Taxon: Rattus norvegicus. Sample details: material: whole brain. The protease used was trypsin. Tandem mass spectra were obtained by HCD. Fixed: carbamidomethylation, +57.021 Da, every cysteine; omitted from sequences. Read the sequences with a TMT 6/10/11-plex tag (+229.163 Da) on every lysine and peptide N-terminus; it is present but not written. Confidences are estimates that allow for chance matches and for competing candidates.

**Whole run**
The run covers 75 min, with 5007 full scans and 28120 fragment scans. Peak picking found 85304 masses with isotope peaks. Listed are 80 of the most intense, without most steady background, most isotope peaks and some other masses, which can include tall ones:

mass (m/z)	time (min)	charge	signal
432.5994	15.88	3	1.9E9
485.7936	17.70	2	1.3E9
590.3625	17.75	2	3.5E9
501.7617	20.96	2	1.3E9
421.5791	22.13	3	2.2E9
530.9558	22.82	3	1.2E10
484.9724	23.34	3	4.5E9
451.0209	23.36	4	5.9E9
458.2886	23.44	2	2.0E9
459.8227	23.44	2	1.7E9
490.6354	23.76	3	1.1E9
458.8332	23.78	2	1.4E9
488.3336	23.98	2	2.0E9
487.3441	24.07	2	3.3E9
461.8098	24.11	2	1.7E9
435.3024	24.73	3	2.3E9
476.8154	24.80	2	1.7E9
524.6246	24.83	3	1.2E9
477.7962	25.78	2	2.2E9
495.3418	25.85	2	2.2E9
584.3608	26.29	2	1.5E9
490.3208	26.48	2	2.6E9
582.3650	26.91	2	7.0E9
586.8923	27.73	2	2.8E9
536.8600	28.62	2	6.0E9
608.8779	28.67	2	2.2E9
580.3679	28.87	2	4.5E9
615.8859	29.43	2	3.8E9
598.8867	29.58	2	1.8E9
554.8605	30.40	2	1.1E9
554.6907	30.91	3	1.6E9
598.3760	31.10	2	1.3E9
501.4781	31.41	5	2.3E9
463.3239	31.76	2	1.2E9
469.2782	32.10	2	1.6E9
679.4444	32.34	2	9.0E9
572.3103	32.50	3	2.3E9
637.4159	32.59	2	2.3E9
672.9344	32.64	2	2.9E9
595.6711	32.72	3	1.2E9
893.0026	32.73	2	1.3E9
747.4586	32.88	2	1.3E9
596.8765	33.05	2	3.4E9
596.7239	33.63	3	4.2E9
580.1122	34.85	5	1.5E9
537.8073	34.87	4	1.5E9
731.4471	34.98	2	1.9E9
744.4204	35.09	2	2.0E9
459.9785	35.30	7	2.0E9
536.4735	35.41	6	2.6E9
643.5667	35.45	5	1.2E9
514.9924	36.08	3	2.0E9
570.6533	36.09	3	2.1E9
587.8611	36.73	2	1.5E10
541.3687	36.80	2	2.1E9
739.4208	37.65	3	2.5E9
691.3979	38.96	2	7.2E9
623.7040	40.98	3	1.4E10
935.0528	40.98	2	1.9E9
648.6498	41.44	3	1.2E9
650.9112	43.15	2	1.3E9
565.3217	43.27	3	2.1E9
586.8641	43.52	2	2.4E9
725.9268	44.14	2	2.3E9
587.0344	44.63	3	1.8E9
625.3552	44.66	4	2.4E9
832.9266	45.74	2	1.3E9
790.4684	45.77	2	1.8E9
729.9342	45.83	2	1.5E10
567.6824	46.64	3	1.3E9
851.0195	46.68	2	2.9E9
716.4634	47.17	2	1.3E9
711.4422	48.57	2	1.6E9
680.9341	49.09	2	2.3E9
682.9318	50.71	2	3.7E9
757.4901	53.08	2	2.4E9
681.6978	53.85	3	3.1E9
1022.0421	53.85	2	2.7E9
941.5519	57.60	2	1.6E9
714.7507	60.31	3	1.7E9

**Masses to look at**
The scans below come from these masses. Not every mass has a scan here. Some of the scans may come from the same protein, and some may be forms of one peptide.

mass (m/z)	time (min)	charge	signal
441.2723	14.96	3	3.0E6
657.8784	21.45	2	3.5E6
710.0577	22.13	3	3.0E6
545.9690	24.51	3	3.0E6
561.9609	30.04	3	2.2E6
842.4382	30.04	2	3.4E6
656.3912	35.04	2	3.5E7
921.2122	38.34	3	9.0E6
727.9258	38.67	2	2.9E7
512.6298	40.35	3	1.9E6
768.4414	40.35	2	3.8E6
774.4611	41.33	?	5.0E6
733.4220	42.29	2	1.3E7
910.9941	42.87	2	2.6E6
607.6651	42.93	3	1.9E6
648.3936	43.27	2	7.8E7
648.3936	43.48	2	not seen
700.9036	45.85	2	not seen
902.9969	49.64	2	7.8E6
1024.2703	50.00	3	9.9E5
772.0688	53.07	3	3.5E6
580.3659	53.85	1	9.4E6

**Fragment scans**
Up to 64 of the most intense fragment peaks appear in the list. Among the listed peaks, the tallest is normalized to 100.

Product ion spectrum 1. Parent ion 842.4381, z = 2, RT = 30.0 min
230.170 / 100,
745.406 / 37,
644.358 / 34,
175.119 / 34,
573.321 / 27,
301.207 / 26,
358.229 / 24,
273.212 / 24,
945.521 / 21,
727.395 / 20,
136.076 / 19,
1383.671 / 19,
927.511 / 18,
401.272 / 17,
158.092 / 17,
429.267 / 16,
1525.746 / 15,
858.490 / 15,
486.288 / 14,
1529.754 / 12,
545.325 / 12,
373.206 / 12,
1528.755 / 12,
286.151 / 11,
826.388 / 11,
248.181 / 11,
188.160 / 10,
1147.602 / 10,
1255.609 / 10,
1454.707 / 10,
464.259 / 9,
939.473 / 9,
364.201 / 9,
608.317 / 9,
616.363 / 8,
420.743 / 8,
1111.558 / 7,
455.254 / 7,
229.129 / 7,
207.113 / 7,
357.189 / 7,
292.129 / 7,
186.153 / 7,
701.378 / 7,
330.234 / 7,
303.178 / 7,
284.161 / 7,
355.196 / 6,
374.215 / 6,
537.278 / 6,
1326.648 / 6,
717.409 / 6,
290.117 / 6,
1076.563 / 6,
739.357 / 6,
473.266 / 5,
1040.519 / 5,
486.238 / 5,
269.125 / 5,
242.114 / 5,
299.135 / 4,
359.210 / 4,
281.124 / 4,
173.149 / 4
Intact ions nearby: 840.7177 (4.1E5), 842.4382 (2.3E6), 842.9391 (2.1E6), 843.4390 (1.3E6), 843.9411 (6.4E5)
Matched peaks: y1 (175.119), y3 (303.178), y4 (374.215), y5 (537.278), y6 (608.317), y7 (739.357), y8 (826.388), y9 (939.473), y10 (1040.519), y11 (1111.558), y13 (1255.609), y14 (1326.648), y15 (1383.671), b1 (301.207), b2 (358.229), b3 (429.267), b4 (486.288), b5 (573.321), b6 (644.358), b7 (745.406), b8 (858.490), b9 (945.521), b10 (1076.563), b11 (1147.602), y1-NH3 (158.092), y2-NH3 (229.129), y3-NH3 (286.151), y4-NH3 (357.189), b7-H2O (727.395), b9-H2O (927.511), a1 (273.212), a2 (330.234), a3 (401.272), a5 (545.325), a6 (616.363), a7 (717.409), SMA internal (290.117), YAG internal (292.129), SATL internal (373.206), imm(Y) (136.076), tag ion (230.170)
Likeliest peptide: AGAGSATLSMAYAGAR, 99%

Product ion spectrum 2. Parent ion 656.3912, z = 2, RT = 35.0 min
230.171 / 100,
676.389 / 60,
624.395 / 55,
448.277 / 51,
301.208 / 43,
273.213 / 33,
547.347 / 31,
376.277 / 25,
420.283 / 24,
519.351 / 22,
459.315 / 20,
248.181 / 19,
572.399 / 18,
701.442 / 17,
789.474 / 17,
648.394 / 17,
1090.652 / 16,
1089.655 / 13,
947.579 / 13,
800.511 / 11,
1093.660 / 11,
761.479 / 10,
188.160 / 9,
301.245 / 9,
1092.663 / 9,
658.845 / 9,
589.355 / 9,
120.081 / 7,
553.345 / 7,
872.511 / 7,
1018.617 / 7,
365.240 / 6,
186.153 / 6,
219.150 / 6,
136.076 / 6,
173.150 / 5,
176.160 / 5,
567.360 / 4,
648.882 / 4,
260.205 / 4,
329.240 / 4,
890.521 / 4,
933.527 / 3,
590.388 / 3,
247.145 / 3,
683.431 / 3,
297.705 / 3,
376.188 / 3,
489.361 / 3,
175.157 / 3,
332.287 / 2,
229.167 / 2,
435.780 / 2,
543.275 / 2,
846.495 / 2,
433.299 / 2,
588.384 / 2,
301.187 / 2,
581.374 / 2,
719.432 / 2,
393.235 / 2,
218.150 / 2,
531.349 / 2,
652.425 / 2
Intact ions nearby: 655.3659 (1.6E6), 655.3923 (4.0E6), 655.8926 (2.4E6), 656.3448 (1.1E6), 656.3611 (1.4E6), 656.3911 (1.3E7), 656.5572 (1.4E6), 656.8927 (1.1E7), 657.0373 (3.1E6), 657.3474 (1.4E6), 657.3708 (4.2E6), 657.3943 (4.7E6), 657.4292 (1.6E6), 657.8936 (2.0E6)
Matched peaks: y1 (376.277), b1 (301.208), b2 (448.277), b3 (547.347), b4 (676.389), b5 (789.474), y2-CH4SO (459.315), y3-CH4SO (572.399), y4-CH4SO (701.442), y5-CH4SO (800.511), y5-H2O (846.495), y6-CH4SO (947.579), b6-CH4SO (872.511), a1 (273.213), a2 (420.283), a3 (519.351), a4 (648.394), a5 (761.479), precursor-CH4SO^2 (624.395), FVE internal (376.188), imm(F) (120.081), tag ion (230.171)
Likeliest peptide: AFVELM[Oxidation]K, 99%

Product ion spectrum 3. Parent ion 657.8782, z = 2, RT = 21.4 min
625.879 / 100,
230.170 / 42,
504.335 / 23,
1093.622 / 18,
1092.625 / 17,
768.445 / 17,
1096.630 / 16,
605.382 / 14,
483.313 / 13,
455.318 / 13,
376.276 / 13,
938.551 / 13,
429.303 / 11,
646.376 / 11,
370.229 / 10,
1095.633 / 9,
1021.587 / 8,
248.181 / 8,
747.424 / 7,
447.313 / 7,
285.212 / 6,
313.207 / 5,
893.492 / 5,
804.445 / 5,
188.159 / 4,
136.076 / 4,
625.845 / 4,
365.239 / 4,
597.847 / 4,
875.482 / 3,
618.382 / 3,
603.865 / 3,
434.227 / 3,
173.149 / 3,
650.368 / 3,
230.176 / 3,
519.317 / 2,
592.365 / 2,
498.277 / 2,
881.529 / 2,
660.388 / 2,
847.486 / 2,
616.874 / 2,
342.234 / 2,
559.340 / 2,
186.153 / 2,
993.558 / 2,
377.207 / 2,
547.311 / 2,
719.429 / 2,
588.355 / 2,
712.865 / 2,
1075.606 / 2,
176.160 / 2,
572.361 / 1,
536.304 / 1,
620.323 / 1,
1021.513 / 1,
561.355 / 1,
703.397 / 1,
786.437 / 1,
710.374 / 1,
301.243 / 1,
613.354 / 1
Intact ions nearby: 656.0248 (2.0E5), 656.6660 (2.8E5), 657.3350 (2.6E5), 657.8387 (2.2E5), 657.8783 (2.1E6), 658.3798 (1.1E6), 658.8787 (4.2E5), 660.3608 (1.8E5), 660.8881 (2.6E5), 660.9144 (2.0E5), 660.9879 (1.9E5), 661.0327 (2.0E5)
Matched peaks: y1 (376.276), y2 (447.313), y3 (504.335), y4 (605.382), y5 (768.445), y6 (881.529), y7 (938.551), b1 (377.207), b2 (434.227), b3 (547.311), b4 (710.374), y2-H2O (429.303), y4-NH3 (588.355), b2-CH4SO (370.229), b3-CH4SO (483.313), b4-CH4SO (646.376), b5-CH4SO (747.424), b6-CH4SO (804.445), b7-CH4SO (875.482), a3 (519.317), precursor-CH4SO^2 (625.879), imm(Y) (136.076), tag ion (230.170)
Likeliest peptide: M[Oxidation]GIYTGAK, 99%

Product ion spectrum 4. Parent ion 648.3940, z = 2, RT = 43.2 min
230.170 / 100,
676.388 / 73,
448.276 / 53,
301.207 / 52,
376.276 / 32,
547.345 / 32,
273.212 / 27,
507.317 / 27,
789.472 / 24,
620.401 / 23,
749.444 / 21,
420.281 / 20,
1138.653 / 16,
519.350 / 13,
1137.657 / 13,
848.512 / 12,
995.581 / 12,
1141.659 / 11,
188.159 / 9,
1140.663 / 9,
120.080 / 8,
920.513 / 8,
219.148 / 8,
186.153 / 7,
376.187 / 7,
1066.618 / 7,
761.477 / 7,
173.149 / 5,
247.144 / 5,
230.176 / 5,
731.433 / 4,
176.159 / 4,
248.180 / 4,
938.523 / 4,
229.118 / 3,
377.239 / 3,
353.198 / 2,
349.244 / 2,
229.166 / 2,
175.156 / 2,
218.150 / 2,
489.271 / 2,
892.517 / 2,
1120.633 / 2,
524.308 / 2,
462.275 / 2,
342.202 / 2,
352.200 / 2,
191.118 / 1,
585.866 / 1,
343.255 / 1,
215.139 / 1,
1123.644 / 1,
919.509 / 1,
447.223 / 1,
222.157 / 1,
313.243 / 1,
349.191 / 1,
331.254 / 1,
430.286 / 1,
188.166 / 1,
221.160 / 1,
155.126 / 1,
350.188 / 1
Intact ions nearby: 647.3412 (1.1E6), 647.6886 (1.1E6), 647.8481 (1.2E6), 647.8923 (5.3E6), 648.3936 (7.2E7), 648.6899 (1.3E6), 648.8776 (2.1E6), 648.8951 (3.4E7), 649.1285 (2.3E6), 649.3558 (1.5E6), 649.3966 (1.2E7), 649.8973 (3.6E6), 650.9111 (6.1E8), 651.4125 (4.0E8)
Compared with scan 2, the neutral mass is about 15.99 Da lighter. Recurring here: scan 2's b1, b2, b3, b4, b5 and y1.
Matched peaks: y1 (376.276), y2 (507.317), y3 (620.401), y4 (749.444), y5 (848.512), y6 (995.581), b1 (301.207), b2 (448.276), b3 (547.345), b4 (676.388), b5 (789.472), b6 (920.513), y4-H2O (731.433), a1 (273.212), a2 (420.281), a3 (519.350), a5 (761.477), a6 (892.517), FV-CO internal (219.148), VE internal (229.118), FV internal (247.144), VEL internal (342.202), FVE internal (376.187), FVEL internal (489.271), imm(F) (120.080), tag ion (230.170)
Likeliest peptide: AFVELMK, 99%

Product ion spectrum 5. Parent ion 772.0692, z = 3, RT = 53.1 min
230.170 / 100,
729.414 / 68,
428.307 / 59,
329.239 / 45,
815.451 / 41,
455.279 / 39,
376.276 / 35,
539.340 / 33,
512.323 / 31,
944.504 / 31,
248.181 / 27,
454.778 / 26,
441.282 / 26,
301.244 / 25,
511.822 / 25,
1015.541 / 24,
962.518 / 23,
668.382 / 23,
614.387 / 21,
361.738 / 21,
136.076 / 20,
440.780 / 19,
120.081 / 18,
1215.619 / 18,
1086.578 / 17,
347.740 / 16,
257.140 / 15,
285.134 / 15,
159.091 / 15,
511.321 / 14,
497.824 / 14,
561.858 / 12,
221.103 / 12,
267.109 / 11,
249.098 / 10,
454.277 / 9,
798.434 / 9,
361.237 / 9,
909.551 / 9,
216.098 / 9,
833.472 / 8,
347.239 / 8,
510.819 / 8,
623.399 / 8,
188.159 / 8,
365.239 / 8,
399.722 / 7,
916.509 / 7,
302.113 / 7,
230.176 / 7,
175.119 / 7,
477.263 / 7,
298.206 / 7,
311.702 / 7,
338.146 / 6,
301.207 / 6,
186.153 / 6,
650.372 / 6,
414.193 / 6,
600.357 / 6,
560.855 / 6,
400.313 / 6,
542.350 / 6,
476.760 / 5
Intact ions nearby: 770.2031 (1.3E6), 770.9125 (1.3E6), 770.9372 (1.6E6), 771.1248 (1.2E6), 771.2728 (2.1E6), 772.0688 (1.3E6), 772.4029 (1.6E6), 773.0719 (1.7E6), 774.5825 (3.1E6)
Matched peaks: y1 (376.276), y2 (539.340), y3 (668.382), y4 (815.451), y5 (962.518), b1 (329.239), b2 (428.307), b3 (614.387), b4 (729.414), b6 (944.504), b7 (1015.541), b8 (1086.578), b9 (1215.619), y3-H2O (650.372), b5-H2O (798.434), a1 (301.244), a2 (400.313), a6 (916.509), SQ internal (216.098), EH-H2O internal (249.098), HF-CO internal (257.140), EH internal (267.109), HF internal (285.134), WD internal (302.113), AEH internal (338.146), imm(F) (120.081), imm(Y) (136.076), imm(W) (159.091), tag ion (230.170)
Likeliest peptide: VVWDSQAAEHFFEYK, 99%

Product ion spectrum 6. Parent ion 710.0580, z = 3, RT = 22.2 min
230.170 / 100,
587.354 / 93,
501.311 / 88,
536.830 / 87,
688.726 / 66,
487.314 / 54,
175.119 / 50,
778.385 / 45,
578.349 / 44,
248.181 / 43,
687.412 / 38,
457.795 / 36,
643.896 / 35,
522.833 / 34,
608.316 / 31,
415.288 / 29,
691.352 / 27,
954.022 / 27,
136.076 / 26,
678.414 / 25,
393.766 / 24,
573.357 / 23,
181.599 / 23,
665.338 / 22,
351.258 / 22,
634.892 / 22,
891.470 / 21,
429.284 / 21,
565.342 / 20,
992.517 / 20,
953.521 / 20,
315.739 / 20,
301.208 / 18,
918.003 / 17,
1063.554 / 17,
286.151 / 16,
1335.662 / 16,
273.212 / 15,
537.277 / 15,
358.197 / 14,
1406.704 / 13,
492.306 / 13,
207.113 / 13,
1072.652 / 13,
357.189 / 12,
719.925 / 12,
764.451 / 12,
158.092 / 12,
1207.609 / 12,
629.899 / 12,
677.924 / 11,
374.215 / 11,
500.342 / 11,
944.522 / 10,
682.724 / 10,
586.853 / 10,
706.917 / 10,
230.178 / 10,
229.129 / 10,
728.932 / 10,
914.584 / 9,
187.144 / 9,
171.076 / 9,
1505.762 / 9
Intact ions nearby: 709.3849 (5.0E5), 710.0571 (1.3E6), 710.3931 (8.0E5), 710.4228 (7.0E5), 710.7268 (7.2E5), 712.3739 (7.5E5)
Compared with scan 1, the neutral mass is about 444.29 Da heavier. The peaks in common include scan 1's b1, y1, y4, y5 and y6.
Matched peaks: y1 (175.119), y4 (374.215), y5 (537.277), y6 (608.316), b1 (301.208), b4^2 (393.766), b5^2 (429.284), b6 (914.584), b6^2 (457.795), b7^2 (501.311), b8 (1072.652), b8^2 (536.830), b9^2 (587.354), b10^2 (643.896), b11^2 (687.412), y1-NH3 (158.092), y2-NH3 (229.129), y3-NH3 (286.151), y4-NH3 (357.189), y7-CH4SO (691.352), y8-CH4SO (778.385), y9-CH4SO (891.470), y10-CH4SO (992.517), y11-CH4SO (1063.554), y13-CH4SO (1207.609), y15-CH4SO (1335.662), y16-CH4SO (1406.704), b7-H2O^2 (492.306), b9-H2O^2 (578.349), b10-H2O^2 (634.892), a1 (273.212), precursor-CH4SO^3 (688.726), imm(Y) (136.076), tag ion (230.170)
Likeliest peptide: AKAGAGSATLSM[Oxidation]AYAGAR, 99%

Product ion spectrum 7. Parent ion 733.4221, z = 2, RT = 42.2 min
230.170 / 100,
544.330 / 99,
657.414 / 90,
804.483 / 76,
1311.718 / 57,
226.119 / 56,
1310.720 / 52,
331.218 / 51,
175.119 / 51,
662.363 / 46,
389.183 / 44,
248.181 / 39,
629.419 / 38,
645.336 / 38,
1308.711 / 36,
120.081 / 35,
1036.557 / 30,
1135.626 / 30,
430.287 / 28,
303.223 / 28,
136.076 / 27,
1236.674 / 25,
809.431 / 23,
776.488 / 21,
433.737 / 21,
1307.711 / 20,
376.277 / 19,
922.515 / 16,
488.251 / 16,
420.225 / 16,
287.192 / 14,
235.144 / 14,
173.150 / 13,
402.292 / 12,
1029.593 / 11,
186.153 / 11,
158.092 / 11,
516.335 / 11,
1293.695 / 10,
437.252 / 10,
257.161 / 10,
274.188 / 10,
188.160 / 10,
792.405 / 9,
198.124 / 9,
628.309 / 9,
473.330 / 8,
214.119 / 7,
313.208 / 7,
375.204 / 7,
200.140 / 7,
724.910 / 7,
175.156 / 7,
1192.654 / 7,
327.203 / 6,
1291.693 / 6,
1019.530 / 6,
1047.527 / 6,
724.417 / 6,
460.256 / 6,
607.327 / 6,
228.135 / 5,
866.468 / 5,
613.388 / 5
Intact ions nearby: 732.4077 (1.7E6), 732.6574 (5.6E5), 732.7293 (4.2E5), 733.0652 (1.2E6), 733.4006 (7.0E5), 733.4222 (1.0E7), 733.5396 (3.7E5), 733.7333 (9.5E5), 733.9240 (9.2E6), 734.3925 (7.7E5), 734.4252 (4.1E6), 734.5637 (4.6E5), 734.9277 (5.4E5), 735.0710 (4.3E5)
Matched peaks: y1 (175.119), y2 (274.188), y3 (437.252), y5 (662.363), y6 (809.431), y7 (922.515), y8 (1036.557), y9 (1135.626), b1 (331.218), b2 (430.287), b3 (544.330), b4 (657.414), b5 (804.483), b7 (1029.593), b8 (1192.654), y1-NH3 (158.092), y2-NH3 (257.161), y3-NH3 (420.225), y5-NH3 (645.336), y6-NH3 (792.405), y8-NH3 (1019.530), a1 (303.223), a2 (402.292), a3 (516.335), a4 (629.419), a5 (776.488), precursor-H2O^2 (724.417), precursor-NH3^2 (724.910), PQ-CO internal (198.124), NL-CO internal (200.140), VN internal (214.119), PQ internal (226.119), NL internal (228.135), VNL internal (327.203), NLF internal (375.204), PQY internal (389.183), PQYV internal (488.251), imm(F) (120.081), imm(Y) (136.076), tag ion (230.170)
Likeliest peptide: TVNLFPQYVR, 99%

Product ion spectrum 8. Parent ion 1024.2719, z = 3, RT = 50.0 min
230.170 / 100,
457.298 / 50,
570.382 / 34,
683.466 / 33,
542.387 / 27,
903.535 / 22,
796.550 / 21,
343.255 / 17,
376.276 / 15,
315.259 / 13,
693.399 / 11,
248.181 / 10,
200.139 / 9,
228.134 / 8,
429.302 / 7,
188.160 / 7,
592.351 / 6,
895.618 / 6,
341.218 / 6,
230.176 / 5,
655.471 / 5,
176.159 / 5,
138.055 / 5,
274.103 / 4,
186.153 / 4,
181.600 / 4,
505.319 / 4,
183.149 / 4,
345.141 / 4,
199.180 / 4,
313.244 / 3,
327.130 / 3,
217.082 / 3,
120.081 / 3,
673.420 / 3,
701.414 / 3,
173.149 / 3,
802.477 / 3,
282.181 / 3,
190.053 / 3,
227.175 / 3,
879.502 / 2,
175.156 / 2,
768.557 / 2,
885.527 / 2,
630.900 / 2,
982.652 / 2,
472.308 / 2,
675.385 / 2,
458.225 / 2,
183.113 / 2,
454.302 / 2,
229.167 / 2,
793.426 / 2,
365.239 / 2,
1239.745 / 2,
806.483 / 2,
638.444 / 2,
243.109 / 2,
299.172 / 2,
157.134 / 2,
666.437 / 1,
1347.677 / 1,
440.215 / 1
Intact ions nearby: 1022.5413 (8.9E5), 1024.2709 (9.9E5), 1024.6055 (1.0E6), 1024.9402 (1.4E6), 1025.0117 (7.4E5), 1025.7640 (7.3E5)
Matched peaks: y1 (376.276), y2 (505.319), y3 (592.351), y4 (693.399), y5 (806.483), y6 (903.535), y7^2 (630.900), y10^2 (802.477), b1 (343.255), b2 (457.298), b3 (570.382), b4 (683.466), b5 (796.550), b6 (895.618), b7 (982.652), b10 (1239.745), y4-H2O (675.385), y6-H2O (885.527), b4-NH3 (666.437), a1 (315.259), a2 (429.302), a3 (542.387), a4 (655.471), a5 (768.557), II-CO internal (199.180), NI-CO internal (200.139), SE internal (217.082), II internal (227.175), NI internal (228.134), QN internal (243.109), SEG internal (274.103), DTQ-H2O internal (327.130), NII internal (341.218), DTQ internal (345.141), NIII internal (454.302), IDTQ internal (458.225), NK internal (472.308), TQNK internal (701.414), tag ion (230.170)
Likeliest peptide: LNIIIVSEGAIDTQNKPITSEK, 99%

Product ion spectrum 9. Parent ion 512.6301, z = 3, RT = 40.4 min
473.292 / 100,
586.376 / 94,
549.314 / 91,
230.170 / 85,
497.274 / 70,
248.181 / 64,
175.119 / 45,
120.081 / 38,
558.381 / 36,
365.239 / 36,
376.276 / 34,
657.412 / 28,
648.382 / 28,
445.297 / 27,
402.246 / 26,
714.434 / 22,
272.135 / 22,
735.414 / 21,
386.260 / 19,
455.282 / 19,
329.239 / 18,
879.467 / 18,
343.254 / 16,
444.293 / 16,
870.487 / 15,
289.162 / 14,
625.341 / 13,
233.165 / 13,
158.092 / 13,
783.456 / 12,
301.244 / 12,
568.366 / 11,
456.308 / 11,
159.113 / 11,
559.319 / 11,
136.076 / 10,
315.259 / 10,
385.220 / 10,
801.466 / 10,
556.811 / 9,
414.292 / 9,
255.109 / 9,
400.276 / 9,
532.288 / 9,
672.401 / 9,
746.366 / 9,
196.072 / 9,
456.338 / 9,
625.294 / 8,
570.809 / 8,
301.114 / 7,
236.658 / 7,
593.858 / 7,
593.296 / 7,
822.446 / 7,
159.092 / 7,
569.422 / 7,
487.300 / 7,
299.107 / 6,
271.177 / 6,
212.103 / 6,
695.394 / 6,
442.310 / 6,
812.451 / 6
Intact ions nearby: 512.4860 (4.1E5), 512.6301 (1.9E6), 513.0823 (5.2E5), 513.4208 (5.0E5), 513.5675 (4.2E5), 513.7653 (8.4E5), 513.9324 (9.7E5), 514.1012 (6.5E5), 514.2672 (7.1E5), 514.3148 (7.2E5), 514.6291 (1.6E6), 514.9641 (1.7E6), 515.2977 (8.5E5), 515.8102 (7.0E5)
Matched peaks: y1 (175.119), y2 (289.162), y3 (402.246), y4 (549.314), y5 (648.382), y6 (735.414), y7 (822.446), y8 (879.467), b1 (329.239), b2 (386.260), b3 (473.292), b4 (586.376), b5 (657.412), b6 (714.434), b7 (801.466), y1-NH3 (158.092), y2-NH3 (272.135), y3-NH3 (385.220), b3-H2O (455.282), b4-H2O (568.366), b7-H2O (783.456), b8-H2O (870.487), a1 (301.244), a3 (445.297), a4 (558.381), imm(F) (120.081), tag ion (230.170)
Likeliest peptide: VGSLAGSSVFLNR, 99%

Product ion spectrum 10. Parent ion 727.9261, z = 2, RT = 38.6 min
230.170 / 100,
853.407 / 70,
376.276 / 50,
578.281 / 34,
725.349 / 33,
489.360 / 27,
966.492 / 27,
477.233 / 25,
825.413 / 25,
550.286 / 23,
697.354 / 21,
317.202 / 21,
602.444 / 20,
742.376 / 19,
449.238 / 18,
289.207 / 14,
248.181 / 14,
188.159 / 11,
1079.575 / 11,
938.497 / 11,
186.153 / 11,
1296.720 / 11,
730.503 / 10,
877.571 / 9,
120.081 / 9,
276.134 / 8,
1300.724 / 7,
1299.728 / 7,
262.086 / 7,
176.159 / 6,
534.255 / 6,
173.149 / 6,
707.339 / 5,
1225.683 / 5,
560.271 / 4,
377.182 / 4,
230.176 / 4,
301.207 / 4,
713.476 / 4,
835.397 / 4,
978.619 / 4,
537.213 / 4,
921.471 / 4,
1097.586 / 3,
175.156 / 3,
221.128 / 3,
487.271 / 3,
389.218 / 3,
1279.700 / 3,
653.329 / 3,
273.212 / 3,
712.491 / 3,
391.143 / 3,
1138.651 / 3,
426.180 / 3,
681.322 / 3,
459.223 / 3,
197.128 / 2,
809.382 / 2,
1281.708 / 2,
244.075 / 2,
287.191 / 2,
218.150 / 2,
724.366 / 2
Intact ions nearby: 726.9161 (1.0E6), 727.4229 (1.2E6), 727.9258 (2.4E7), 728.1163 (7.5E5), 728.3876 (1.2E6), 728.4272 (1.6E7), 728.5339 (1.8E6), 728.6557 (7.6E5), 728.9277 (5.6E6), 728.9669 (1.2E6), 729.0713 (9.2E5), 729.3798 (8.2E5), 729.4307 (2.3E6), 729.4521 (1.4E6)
Matched peaks: y1 (376.276), y2 (489.360), y3 (602.444), y4 (730.503), y5 (877.571), y6 (978.619), y7 (1138.651), b1 (317.202), b2 (477.233), b3 (578.281), b4 (725.349), b5 (853.407), b6 (966.492), b7 (1079.575), y4-H2O (712.491), y4-NH3 (713.476), b2-H2O (459.223), b3-H2O (560.271), b4-H2O (707.339), b5-H2O (835.397), a1 (289.207), a2 (449.238), a3 (550.286), a4 (697.354), a5 (825.413), a6 (938.497), CT-H2O internal (244.075), CT internal (262.086), FQ internal (276.134), TFQ internal (377.182), FQL internal (389.218), CTFQ internal (537.213), imm(F) (120.081), tag ion (230.170)
Likeliest peptide: SCTFQLLK, 99%

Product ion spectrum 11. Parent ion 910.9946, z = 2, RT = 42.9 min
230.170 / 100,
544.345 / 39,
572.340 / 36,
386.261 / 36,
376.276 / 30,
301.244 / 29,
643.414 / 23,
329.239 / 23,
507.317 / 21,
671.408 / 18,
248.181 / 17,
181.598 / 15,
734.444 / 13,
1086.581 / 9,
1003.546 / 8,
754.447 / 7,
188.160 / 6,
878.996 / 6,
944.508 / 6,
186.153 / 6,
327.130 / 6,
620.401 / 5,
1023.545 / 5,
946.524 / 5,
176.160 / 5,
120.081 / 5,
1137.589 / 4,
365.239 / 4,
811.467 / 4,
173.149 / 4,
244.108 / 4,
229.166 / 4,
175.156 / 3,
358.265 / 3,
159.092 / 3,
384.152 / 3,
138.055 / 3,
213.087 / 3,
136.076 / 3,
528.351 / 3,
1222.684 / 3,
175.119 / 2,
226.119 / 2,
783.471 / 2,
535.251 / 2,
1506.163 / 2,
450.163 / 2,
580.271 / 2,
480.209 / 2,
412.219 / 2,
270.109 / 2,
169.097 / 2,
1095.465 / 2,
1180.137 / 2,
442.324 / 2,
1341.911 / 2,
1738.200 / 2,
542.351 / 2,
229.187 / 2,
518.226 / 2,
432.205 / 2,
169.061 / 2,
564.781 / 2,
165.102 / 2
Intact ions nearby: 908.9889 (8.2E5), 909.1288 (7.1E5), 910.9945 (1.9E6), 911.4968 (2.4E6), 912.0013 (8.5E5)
Matched peaks: y1 (376.276), y2 (507.317), y3 (620.401), y4 (734.444), y6 (946.524), y7 (1003.546), b1 (329.239), b2 (386.261), b3 (572.340), b4 (671.408), y8-CH4SO (1086.581), b5-CH4SO (754.447), b6-CH4SO (811.467), b8-CH4SO (1023.545), b9-CH4SO (1137.589), a1 (301.244), a2 (358.265), a3 (544.345), a4 (643.414), precursor-CH4SO^2 (878.996), PD internal (213.087), GW internal (244.108), GPD internal (270.109), PDN internal (327.130), GPDN internal (384.152), imm(W) (159.092), tag ion (230.170)
Likeliest peptide: VGWVM[Oxidation]GPDNIMK, 99%

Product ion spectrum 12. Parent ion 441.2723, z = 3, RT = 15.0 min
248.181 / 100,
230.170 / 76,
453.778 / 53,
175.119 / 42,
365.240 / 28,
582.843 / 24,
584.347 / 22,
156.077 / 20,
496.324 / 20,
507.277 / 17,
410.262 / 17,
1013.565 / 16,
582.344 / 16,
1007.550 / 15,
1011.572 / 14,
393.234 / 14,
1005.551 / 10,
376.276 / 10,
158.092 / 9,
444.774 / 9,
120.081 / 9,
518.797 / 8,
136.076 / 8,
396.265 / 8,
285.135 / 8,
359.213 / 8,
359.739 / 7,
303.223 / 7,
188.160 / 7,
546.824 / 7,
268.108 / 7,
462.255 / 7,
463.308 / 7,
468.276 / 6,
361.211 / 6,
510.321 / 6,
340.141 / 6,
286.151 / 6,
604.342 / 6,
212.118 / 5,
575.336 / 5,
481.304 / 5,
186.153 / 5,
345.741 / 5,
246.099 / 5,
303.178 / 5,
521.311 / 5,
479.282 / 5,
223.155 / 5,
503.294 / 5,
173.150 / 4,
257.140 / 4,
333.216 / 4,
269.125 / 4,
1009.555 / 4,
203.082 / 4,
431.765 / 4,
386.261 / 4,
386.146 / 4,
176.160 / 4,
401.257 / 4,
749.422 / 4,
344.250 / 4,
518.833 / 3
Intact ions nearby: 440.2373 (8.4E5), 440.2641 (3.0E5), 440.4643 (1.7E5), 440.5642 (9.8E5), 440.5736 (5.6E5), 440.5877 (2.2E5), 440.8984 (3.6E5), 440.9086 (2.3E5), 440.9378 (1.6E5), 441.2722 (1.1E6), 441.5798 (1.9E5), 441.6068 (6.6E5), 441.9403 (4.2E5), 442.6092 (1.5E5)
Matched peaks: y1 (175.119), y2 (303.178), y4 (503.294), y5 (604.342), y6^2 (481.304), b1 (361.211), b2^2 (359.739), b3^2 (410.262), b4^2 (453.778), b5^2 (510.321), y1-NH3 (158.092), y2-NH3 (286.151), b3-H2O^2 (401.257), b4-H2O^2 (444.774), a1 (333.216), tag ion (230.170)
Likeliest peptide: MKTSIQR, 99%

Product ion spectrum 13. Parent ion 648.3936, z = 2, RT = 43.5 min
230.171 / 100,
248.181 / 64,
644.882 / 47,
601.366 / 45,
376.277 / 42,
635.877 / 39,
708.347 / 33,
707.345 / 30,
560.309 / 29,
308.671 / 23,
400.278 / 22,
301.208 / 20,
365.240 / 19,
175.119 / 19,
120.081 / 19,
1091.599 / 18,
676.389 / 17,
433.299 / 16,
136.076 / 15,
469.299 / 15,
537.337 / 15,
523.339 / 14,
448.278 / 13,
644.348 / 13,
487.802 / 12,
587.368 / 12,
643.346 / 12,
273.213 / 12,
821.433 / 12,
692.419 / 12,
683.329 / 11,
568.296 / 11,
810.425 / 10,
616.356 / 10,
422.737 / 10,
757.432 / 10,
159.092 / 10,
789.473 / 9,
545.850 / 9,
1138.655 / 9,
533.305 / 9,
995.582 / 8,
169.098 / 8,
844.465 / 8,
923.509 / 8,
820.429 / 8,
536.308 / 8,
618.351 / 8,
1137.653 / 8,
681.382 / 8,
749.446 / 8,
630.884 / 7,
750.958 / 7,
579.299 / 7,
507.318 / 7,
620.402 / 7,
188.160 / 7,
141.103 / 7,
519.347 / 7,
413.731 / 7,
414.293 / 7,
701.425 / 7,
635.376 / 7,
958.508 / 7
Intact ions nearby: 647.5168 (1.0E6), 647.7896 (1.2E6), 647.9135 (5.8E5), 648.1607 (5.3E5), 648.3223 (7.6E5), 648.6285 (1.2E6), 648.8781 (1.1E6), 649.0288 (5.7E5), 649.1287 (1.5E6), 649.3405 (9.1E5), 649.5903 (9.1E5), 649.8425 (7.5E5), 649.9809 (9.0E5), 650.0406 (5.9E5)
The same precursor as scan 4 and at about the same time. Shared peaks include scan 4's b2, b4, b5, y1, y2, y3, y4 and y6.
Matched peaks: y1 (376.277), y2 (507.318), y3 (620.402), y4 (749.446), y6 (995.582), b1 (301.208), b2 (448.278), b4 (676.389), b5 (789.473), a1 (273.213), a3 (519.347), imm(F) (120.081), tag ion (230.171)
Likeliest peptide: AFVELMK, 99%

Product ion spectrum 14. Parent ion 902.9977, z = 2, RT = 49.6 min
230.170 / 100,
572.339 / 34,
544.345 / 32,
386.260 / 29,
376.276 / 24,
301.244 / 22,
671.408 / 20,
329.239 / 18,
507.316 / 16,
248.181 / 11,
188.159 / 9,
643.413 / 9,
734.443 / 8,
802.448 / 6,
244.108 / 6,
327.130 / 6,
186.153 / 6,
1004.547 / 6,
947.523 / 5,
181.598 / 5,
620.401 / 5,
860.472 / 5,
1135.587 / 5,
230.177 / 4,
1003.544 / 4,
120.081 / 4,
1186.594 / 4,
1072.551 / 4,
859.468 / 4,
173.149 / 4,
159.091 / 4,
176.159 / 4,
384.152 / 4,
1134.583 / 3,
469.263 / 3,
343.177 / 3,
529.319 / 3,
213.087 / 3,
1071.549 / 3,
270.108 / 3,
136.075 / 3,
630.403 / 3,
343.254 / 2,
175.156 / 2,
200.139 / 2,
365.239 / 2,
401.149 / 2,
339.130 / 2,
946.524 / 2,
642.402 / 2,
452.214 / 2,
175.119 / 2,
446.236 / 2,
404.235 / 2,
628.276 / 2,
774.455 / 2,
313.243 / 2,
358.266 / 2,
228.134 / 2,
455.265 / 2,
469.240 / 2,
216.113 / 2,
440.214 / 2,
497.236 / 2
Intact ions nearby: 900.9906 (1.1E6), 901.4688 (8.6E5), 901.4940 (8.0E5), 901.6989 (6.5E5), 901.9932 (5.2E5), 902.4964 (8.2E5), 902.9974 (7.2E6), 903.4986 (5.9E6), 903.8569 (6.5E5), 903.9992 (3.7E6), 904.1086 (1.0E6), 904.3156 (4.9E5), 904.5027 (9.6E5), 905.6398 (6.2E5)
Relative to scan 11, the neutral mass is about 15.99 Da lighter. The peaks in common include scan 11's b3, b4, y1, y2, y3, y4, y6 and y7.
Matched peaks: y1 (376.276), y2 (507.316), y3 (620.401), y4 (734.443), y6 (946.524), y7 (1003.544), y8 (1134.583), b1 (329.239), b2 (386.260), b3 (572.339), b4 (671.408), b5 (802.448), b6 (859.468), b8 (1071.549), a1 (301.244), a2 (358.266), a3 (544.345), a4 (643.413), a5 (774.455), NI-CO internal (200.139), PD internal (213.087), GW-CO internal (216.113), NI internal (228.134), GW internal (244.108), GPD internal (270.108), PDN internal (327.130), GWV internal (343.177), GPDN internal (384.152), MGPD internal (401.149), PDNI internal (440.214), imm(W) (159.091), tag ion (230.170), y8+i (1135.587)
Likeliest peptide: VGWVMGPDNIMK, 99%

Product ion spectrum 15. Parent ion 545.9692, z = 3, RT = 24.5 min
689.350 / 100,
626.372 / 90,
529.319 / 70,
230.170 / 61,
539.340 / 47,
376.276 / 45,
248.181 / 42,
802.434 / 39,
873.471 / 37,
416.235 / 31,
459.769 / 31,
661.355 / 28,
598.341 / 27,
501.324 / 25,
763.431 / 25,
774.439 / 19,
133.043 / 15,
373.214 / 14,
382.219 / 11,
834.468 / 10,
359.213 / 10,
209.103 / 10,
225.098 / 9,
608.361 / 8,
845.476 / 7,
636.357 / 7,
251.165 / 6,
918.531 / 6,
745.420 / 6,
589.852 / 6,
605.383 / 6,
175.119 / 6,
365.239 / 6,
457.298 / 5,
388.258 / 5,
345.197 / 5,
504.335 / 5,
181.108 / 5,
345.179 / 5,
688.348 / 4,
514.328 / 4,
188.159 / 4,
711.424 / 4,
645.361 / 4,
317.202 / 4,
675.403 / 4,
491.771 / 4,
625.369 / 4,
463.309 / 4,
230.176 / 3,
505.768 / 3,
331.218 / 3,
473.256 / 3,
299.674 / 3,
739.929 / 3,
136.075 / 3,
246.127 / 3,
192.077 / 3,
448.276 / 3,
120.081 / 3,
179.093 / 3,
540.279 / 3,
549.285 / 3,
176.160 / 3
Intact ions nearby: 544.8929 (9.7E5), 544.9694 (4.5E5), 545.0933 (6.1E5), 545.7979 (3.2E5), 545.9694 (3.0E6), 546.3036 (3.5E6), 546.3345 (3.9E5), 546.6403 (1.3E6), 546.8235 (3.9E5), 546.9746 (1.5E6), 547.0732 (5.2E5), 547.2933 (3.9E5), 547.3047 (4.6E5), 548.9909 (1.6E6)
Matched peaks: y1 (376.276), y2 (539.340), y3 (626.372), y4 (763.431), y4^2 (382.219), y5 (834.468), b1 (359.213), b2 (416.235), b3 (529.319), b4 (689.350), b5 (802.434), b6 (873.471), b7^2 (505.768), b8^2 (549.285), y3-H2O (608.361), y4-H2O (745.420), y4-H2O^2 (373.214), b8-H2O^2 (540.279), a1 (331.218), a3 (501.324), a4 (661.355), a5 (774.439), a6 (845.476), AH-CO internal (181.108), AH internal (209.103), HS internal (225.098), imm(C(cam)) (133.043), imm(Y) (136.075), tag ion (230.170)
Likeliest peptide: EGICIAHSYK, 99%

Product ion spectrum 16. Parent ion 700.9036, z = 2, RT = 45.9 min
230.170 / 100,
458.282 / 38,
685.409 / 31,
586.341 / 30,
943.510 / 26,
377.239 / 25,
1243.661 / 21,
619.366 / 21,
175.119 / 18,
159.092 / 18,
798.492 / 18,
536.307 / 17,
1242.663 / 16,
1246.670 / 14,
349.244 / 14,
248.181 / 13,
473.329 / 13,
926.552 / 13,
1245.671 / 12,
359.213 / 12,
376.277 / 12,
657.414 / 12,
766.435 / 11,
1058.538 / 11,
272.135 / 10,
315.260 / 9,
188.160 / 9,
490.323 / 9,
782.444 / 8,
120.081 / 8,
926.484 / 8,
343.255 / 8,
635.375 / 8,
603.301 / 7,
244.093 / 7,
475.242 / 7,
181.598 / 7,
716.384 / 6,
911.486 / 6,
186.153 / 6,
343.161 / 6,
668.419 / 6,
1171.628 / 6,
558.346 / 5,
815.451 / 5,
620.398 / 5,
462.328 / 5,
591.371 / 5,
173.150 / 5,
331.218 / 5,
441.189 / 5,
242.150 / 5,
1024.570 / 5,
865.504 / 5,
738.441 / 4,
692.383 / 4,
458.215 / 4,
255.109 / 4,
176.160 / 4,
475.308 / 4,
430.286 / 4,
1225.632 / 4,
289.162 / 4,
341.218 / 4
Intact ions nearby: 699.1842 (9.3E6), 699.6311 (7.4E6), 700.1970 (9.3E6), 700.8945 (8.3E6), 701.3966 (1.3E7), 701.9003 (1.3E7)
Matched peaks: y1 (376.277), y2 (536.307), y3 (635.375), y4 (782.444), y5 (911.486), y6 (1024.570), b1 (377.239), b2 (490.323), b3 (619.366), b4 (766.435), b5 (865.504), a1 (349.244), a2 (462.328), a3 (591.371), a4 (738.441), imm(F) (120.081), tag ion (230.170)
Likeliest peptide: FIEFVCK, 99%
Likely co-fragmented peptide: LDQVLQWNR, 2+, precursor 700.90. Ions: y1 (175.119), y2 (289.162), b2 (458.282), y3 (475.242), b3 (586.341), y4 (603.301), b4 (685.409), y5 (716.384), b5 (798.492), y6 (815.451), b6 (926.552), y7 (943.510), y8 (1058.538)

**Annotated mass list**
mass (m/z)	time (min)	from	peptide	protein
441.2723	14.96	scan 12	MKTSIQR	Pfkp
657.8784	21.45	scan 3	M[Oxidation]GIYTGAK	Pfkp
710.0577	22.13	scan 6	AKAGAGSATLSM[Oxidation]AYAGAR	Mdh2
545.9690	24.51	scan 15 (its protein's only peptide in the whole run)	EGICIAHSYK	Grm5 (rests on one peptide)
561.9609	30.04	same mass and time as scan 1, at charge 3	AGAGSATLSMAYAGAR	Mdh2
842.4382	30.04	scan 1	AGAGSATLSMAYAGAR	Mdh2
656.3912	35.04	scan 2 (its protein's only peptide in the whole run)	AFVELM[Oxidation]K	Pgm3 (rests on one peptide)
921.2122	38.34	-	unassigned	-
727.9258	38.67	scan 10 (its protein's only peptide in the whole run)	SCTFQLLK	Sbf1 (rests on one peptide)
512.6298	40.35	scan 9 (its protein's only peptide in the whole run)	VGSLAGSSVFLNR	Cnnm1 (rests on one peptide)
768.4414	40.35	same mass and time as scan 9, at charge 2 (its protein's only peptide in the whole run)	VGSLAGSSVFLNR	Cnnm1 (rests on one peptide)
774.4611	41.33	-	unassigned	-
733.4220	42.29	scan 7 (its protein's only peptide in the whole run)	TVNLFPQYVR	Scrn3 (rests on one peptide)
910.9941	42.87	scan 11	VGWVM[Oxidation]GPDNIMK	Kyat1
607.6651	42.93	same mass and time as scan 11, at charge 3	VGWVM[Oxidation]GPDNIMK	Kyat1
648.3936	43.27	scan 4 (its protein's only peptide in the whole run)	AFVELMK	Pgm3 (rests on one peptide)
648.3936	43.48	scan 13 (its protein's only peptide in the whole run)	AFVELMK	Pgm3 (rests on one peptide)
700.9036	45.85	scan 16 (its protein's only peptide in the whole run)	FIEFVCK	Hace1 (rests on one peptide)
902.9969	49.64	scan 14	VGWVMGPDNIMK	Kyat1
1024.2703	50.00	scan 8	LNIIIVSEGAIDTQNKPITSEK	Pfkp
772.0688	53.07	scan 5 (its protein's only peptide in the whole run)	VVWDSQAAEHFFEYK	Chid1 (rests on one peptide)
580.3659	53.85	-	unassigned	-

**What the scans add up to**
- Scans 1 and 6: 2 peptides of Malate dehydrogenase, mitochondrial (Mdh2, P04636). These scans cover residues 240-257 of its 338 residues.
- Scans 3, 8 and 12: 3 peptides of ATP-dependent 6-phosphofructokinase, platelet type (Pfkp, P47860). These scans cover residues 49-56, 266-287 and 626-632 of its 788 residues.